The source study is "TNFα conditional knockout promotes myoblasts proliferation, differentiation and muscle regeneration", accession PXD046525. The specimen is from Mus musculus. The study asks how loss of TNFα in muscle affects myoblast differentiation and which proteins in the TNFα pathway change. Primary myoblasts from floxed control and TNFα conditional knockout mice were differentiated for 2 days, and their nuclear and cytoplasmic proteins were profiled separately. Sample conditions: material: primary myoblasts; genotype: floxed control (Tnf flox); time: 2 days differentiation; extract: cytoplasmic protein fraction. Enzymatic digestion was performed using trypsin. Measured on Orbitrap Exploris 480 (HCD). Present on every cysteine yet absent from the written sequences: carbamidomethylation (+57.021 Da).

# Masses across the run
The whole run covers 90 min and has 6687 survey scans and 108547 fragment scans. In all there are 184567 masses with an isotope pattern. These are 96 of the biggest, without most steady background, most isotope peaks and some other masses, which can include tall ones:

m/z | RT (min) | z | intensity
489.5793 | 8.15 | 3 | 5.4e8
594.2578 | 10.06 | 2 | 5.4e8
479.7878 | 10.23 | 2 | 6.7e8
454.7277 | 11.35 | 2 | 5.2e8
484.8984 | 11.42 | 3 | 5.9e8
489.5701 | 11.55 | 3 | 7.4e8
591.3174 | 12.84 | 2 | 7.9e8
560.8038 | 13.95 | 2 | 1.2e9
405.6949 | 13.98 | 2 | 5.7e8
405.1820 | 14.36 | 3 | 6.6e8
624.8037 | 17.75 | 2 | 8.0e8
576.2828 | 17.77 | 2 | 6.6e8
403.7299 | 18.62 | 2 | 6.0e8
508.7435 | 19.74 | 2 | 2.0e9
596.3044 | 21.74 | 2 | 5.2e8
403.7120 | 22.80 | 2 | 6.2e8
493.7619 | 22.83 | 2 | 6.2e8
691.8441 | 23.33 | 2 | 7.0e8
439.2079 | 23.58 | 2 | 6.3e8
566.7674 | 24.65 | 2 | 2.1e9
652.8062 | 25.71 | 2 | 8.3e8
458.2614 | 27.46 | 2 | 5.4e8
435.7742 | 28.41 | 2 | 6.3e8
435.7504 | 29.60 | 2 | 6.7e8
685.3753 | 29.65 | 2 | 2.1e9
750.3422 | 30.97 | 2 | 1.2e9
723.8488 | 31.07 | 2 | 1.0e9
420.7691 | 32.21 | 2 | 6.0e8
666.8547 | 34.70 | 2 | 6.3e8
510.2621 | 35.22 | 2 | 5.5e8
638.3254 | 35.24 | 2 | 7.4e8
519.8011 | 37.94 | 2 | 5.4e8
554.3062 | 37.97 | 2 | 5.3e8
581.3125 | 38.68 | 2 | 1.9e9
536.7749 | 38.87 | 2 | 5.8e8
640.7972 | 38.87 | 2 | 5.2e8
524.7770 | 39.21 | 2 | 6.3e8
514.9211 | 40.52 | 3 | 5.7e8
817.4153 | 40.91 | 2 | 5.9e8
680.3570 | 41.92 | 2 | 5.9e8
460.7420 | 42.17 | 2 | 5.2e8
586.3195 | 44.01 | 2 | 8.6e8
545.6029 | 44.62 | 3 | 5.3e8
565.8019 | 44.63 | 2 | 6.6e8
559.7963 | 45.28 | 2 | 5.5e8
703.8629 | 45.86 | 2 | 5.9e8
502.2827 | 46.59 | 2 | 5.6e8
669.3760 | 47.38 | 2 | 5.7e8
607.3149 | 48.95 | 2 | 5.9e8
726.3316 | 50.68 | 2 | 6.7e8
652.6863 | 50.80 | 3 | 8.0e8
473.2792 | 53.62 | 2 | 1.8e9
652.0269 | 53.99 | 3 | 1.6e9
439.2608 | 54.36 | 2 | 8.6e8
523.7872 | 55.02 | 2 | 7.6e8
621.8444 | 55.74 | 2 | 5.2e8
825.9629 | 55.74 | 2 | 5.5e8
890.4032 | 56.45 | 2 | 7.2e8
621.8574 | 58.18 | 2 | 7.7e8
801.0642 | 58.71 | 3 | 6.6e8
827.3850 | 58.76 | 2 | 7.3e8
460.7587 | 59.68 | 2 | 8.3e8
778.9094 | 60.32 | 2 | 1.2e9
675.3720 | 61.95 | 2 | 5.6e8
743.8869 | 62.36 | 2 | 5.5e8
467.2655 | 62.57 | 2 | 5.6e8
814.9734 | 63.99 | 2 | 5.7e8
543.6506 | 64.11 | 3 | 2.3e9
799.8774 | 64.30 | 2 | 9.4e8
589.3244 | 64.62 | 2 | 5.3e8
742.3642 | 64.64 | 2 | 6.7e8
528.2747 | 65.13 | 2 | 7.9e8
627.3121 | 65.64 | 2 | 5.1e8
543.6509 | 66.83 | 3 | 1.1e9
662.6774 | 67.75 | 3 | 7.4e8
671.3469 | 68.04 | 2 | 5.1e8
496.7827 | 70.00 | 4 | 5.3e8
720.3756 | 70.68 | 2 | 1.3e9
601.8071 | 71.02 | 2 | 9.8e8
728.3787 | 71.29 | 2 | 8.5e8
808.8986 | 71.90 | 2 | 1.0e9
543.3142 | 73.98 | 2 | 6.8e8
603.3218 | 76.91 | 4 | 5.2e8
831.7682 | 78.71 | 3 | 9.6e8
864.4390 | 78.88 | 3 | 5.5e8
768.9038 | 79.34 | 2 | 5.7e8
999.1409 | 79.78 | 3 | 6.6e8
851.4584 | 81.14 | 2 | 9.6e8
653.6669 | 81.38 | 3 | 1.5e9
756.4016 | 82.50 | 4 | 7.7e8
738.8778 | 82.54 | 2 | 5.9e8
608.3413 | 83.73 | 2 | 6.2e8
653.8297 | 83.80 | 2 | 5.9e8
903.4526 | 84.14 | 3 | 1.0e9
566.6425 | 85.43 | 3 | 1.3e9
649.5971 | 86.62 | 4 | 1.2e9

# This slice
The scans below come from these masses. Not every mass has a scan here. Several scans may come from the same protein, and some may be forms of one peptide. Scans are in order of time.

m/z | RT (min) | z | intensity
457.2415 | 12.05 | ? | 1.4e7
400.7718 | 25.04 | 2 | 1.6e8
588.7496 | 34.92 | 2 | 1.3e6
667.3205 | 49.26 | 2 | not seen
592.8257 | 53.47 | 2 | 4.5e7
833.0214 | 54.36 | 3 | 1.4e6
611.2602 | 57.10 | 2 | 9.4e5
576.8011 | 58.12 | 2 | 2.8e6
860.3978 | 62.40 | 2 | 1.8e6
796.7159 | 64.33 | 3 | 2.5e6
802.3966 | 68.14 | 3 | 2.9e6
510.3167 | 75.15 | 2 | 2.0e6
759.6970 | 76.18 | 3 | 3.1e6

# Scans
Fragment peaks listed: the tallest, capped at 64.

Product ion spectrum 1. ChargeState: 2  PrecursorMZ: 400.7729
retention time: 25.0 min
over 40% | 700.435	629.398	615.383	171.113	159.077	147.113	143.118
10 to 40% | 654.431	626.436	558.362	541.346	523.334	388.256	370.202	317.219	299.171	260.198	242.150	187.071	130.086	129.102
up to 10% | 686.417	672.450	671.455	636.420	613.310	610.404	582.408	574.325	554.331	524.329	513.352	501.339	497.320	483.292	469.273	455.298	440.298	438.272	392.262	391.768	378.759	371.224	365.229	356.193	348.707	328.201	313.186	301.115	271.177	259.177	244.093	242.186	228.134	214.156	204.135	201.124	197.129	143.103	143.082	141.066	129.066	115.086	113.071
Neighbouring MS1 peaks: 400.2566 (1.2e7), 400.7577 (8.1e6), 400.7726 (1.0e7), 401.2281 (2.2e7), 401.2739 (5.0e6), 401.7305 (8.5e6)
What each peak is: no ion series assigned
ID: unassigned
Some peaks fit a peptide that may have been co-isolated: DAGGIAGLK (2+, m/z 401.23): y1 147.113, b2 187.071, b3 244.093, y2 260.198, b4 301.115, y3 317.219, y4 388.256, y5 501.339, y6 558.362, y7 615.383, y8 686.417

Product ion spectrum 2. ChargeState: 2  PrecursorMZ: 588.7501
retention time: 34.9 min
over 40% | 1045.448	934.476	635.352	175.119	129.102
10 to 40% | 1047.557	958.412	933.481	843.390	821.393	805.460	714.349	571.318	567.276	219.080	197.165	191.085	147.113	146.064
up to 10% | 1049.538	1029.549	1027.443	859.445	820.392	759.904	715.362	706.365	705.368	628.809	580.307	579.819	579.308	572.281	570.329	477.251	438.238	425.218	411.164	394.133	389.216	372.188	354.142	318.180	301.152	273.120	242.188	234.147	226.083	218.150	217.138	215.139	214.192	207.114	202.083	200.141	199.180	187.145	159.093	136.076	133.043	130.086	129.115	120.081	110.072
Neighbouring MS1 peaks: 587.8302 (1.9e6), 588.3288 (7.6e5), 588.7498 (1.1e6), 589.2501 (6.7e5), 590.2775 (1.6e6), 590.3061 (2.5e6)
What each peak is:
y1-18 129.102
y9 1045.448
y8 958.412
y1 147.113
a2 191.085
y6 714.349
y7 843.390
b2 219.080
y5 567.276
Imm-F 120.081
y4 438.238
y1-17 130.086
y9-18 1027.443
ID: MSDEFEGSFK
Confidence: confident
Close rivals: none

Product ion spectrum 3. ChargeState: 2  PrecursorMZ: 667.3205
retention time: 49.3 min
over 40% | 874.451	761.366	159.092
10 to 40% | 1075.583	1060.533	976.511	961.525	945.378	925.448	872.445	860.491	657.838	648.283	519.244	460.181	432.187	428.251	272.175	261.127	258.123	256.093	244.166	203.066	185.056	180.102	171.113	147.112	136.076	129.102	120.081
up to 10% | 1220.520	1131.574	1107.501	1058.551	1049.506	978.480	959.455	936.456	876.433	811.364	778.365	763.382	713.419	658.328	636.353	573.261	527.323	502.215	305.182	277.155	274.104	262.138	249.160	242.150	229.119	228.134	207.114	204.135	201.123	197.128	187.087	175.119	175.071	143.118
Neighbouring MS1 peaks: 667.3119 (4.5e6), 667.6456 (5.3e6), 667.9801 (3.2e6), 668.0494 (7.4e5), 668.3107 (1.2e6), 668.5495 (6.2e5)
What each peak is:
Imm-W 159.092
y6 761.366
y7 874.451
b3-18 256.093
y5 648.283
y8 1060.533
b4 460.181
b2-18 185.056
y1-18 129.102
y4 519.244
y1 147.112
a4 432.187
int. AW 258.123
b8-18 925.448
b2 203.066
a2 175.071
y9 1131.574
b3 274.104
y4-17 502.215
b5 573.261
y2 262.138
ID: DSAWILEQEDK
Confidence: confident
Close rivals: none

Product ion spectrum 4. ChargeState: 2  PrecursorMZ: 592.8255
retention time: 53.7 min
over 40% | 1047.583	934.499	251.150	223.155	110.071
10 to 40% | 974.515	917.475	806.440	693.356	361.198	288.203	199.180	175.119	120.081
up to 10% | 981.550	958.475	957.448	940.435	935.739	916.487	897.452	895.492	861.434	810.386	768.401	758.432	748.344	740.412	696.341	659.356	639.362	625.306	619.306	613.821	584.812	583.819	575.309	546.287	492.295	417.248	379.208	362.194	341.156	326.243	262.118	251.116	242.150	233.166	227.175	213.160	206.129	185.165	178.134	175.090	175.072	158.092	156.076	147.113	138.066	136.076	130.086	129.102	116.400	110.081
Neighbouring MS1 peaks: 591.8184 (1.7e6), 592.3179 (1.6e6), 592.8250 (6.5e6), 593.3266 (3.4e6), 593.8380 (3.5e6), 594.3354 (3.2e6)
What each peak is: no ion series assigned
ID: no confident match

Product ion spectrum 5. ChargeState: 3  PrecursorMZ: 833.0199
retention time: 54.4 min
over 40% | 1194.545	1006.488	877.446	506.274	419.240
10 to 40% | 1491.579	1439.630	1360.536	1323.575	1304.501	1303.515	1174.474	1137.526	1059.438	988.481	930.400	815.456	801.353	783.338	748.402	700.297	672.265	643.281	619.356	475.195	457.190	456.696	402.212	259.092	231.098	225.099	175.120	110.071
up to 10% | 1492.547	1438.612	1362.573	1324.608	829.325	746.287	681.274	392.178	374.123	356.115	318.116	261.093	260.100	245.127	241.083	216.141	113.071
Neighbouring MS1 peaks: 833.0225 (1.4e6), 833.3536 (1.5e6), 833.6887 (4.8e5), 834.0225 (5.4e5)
What each peak is:
y4 506.274
y3 419.240
y8 1006.488
y7 877.446
y10 1194.545
b13 1360.536
y6 748.402
b4 475.195
b6 643.281
y5 619.356
b8 801.353
b7 700.297
y1 175.120
int. EE 259.092
b11 1174.474
b9 930.400
b12 1303.515
Imm-H 110.071
b4-18 457.190
y3-17 402.212
b10 1059.438
y9 1137.526
b8-18 783.338
y11 1323.575
y8-18 988.481
b2 225.099
int. TE 231.098
b14 1491.579
b9-18(2+) 456.696
y12 1438.612
int. EED 374.123
b14(2+) 746.287
y4-17(2+) 245.127
int. ME 261.093
int. EE-18 241.083
b8-18(2+) 392.178
ID: HSSYPAGTEEDEGMEEELSPFR
Confidence: confident
Close rivals: none

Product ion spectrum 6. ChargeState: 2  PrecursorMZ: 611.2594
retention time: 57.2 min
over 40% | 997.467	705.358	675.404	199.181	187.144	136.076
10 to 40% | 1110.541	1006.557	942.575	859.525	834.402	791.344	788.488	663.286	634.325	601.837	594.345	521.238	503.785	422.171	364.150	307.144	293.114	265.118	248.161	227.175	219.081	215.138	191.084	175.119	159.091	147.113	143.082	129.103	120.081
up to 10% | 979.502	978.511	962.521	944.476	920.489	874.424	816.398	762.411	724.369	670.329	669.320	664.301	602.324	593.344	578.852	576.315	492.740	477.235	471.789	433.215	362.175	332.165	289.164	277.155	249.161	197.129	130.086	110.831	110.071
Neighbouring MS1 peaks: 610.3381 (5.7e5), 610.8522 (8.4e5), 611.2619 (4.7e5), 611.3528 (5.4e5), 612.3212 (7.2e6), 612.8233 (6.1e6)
What each peak is:
Imm-W 159.091
y6 663.286
y1 175.119
y7 791.344
y2 289.164
ID: [+42.0106]-AMWQGAMDNR
Confidence: probable
Close rivals: none

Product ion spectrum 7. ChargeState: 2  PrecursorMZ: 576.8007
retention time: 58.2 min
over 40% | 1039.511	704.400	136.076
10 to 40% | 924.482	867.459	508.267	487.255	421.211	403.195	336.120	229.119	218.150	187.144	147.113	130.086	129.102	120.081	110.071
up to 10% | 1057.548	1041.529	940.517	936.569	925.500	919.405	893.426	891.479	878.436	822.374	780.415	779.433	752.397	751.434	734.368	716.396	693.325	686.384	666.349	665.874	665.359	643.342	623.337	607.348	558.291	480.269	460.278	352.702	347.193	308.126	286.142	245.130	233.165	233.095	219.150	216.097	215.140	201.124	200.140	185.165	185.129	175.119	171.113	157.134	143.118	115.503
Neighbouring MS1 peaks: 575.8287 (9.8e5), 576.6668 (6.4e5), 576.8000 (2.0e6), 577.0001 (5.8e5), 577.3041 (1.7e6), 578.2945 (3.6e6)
What each peak is:
y6 704.400
y9 1039.511
Imm-Y 136.076
Imm-F 120.081
y1 147.113
y1-18 129.102
y8 924.482
int. N[+0.9840]GY 336.120
int. PFLE 487.255
y7 867.459
y1-17 130.086
b2 229.119
y2 218.150
y4 460.278
y3 347.193
int. PF 245.130
int. PFLEA 558.291
y6-18 686.384
y5 607.348
y6(2+) 352.702
a2 201.124
b3 286.142
b6 693.325
y2-18 200.140
ID: LN[+0.9840]GYPFLEAK
Confidence: confident
Close rivals: none

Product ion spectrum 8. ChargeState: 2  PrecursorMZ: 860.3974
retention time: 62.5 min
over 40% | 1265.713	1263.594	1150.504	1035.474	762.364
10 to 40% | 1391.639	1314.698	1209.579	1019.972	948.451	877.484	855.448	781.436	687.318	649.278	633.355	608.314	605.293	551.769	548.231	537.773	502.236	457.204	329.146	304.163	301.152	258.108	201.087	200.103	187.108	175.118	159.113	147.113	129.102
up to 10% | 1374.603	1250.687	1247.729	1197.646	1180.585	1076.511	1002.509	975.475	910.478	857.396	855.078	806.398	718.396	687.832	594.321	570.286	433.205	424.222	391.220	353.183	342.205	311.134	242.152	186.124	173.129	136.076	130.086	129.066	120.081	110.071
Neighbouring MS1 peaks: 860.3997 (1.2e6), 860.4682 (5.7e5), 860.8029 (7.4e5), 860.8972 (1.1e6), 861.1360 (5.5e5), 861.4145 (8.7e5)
What each peak is:
y9 1150.504
y10 1263.594
y8 1035.474
y6 762.364
y5 649.278
y11 1391.639
b4 329.146
y7 948.451
b3 200.103
int. EQ 258.108
y4 548.231
y1 175.118
int. AE 201.087
a4 301.152
b5 457.204
y2 304.163
y11-18(2+) 687.318
y11-17 1374.603
y3 433.205
int. QL 242.152
b6 570.286
b4-18 311.134
b2 129.066
ID: AGAEQLDSWLTDEER
Confidence: confident
Close rivals: none

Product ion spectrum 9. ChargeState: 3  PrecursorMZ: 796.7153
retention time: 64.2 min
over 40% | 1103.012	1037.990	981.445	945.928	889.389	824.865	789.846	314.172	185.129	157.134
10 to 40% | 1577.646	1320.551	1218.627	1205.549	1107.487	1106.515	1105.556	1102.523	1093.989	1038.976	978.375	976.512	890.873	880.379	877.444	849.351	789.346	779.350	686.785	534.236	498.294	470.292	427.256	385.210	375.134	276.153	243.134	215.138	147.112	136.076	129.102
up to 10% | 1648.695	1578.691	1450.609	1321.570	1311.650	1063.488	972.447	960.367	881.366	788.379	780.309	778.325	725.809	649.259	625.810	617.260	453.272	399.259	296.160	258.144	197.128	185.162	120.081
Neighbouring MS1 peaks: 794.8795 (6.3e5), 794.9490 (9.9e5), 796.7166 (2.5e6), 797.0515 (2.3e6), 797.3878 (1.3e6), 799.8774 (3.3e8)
What each peak is:
y18(2+) 981.445
a2 157.134
y17(2+) 945.928
b3 314.172
b2 185.129
y16(2+) 889.389
y15(2+) 824.865
y19(2+) 1037.990
y14(2+)+i 789.846
b5 498.294
y14(2+) 789.346
y20(2+) 1102.523
int. LE 243.134
b4 427.256
y16-18(2+) 880.379
int. AIEA 385.210
y1-18 129.102
y8 978.375
y7 849.351
y1 147.112
y10 1205.549
int. LE-28 215.138
y4 534.236
y2 276.153
y20-17(2+) 1093.989
y15 1648.695
b3-18 296.160
a4 399.259
y5 649.259
y8-18 960.367
y18-18(2+) 972.447
y2-18 258.144
y6 778.325
ID: ALELAIEAGAEDVKEAEDEEEK
Confidence: confident
Close rivals: none

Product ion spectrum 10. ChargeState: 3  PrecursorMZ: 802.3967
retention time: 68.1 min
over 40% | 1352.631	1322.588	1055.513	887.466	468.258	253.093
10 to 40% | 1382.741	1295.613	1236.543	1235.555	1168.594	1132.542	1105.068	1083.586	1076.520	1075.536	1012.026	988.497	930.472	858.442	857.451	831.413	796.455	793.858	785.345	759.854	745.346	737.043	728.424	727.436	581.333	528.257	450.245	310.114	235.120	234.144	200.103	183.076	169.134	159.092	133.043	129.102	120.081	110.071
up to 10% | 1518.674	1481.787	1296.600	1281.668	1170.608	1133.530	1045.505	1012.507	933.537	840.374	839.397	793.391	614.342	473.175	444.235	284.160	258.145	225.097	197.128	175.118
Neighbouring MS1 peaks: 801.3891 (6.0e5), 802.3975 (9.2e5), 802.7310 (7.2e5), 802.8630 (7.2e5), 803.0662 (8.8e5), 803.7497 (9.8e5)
What each peak is:
y4 468.258
b8 887.466
y11 1322.588
b7 727.436
y7 857.451
Imm-C(cam) 133.043
y1-18 129.102
y9 1075.536
b10 1083.586
y10 1235.555
y8 988.497
Imm-F 120.081
y13(2+) 759.854
y5 581.333
y2 234.144
Imm-H 110.071
y4-18 450.245
b6 614.342
int. PVS 284.160
b11 1170.608
b8(2+) 444.235
int. SLG 258.145
b15(2+) 839.397
ID: KLDSLGLCPVSCSMEFIPHSK
Confidence: confident
Close rivals: none

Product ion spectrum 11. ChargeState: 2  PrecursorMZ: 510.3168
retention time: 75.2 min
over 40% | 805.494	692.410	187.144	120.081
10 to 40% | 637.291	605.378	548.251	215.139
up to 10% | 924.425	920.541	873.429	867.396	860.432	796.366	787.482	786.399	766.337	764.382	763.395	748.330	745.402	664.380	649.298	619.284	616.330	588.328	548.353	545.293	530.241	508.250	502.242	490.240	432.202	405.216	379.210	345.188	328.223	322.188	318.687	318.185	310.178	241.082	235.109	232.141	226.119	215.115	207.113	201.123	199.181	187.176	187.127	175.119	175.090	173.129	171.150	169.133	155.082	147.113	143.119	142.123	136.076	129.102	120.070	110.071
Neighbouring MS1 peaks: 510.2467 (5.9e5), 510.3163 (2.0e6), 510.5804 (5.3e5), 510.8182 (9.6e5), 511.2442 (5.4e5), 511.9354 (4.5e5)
What each peak is:
a2 187.144
y7 805.494
Imm-F 120.081
y6 692.410
b2 215.139
y5 605.378
y1 175.119
int. LS 201.123
int. LS-28 173.129
int. LSGF 405.216
y7-18 787.482
b3 328.223
y4 548.353
ID: TILSGFIIR
Confidence: likely
Close rivals: none

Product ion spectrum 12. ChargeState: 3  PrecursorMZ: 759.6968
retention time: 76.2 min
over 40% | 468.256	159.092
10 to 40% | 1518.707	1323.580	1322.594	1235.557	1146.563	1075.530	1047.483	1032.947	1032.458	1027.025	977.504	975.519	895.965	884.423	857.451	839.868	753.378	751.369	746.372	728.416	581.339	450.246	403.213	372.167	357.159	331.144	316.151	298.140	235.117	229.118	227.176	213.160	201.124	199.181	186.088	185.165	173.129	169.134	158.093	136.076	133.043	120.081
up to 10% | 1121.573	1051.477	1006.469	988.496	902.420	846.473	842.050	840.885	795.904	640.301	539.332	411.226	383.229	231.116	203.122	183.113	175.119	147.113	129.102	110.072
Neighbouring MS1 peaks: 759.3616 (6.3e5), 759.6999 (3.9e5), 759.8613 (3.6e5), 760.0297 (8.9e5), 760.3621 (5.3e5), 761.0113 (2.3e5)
Compared with scan 10, this peptide measures about 128.10 Da lighter. The peaks in common include that scan's y4, y5, y7, y8, y9, y10 and y11.
What each peak is:
y4 468.256
b2 229.118
y11 1322.594
Imm-C(cam) 133.043
y14(2+) 839.868
b3 316.151
y13 1518.707
a2 201.124
y7 857.451
Imm-F 120.081
b3-18 298.140
y5 581.339
y6 728.416
y9 1075.530
int. CPV 357.159
int. GLC 331.144
y10 1235.557
y4-18 450.246
Imm-H 110.072
y8 988.496
y1-18 129.102
b4-18 411.226
y1 147.113
ID: LDSLGLCPVSCSMEFIPHSK
Confidence: confident
Close rivals: none

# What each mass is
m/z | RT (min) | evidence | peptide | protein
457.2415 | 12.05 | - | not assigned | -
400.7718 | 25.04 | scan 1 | not assigned | -
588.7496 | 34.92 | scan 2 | MSDEFEGSFK | Bad
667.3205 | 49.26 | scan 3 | DSAWILEQEDK | Mtpap
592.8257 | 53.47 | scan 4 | not assigned | -
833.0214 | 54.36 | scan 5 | HSSYPAGTEEDEGMEEELSPFR | Bad
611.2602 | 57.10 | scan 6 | [+42.0106]-AMWQGAMDNR | Clcn5
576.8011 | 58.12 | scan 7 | LN[+0.9840]GYPFLEAK | Clcn5
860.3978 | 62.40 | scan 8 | AGAEQLDSWLTDEER | Tradd
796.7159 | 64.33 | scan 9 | ALELAIEAGAEDVKEAEDEEEK | Taco1
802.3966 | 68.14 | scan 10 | KLDSLGLCPVSCSMEFIPHSK | Taco1
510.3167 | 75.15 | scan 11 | TILSGFIIR (uncertain) | Clcn5 (or a close relative), if the peptide is right
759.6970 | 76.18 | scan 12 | LDSLGLCPVSCSMEFIPHSK | Taco1

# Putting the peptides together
- Scans 2 and 5: 2 peptides of Bcl2-associated agonist of cell death (Bad, Q61337). These scans cover residues 110-131 and 154-163 of its 204 residues.
- Scans 6 and 7: 2 peptides of H(+)/Cl(-) exchange transporter 5 (Clcn5, Q9WVD4). These scans cover residues 2-11 and 634-643 of its 816 residues. Scan 11 may belong here too.
- Scans 9, 10 and 12: 3 peptides of Translational activator of cytochrome c oxidase 1 (Taco1, Q8K0Z7). These scans cover residues 203-224 and 242-262 of its 294 residues.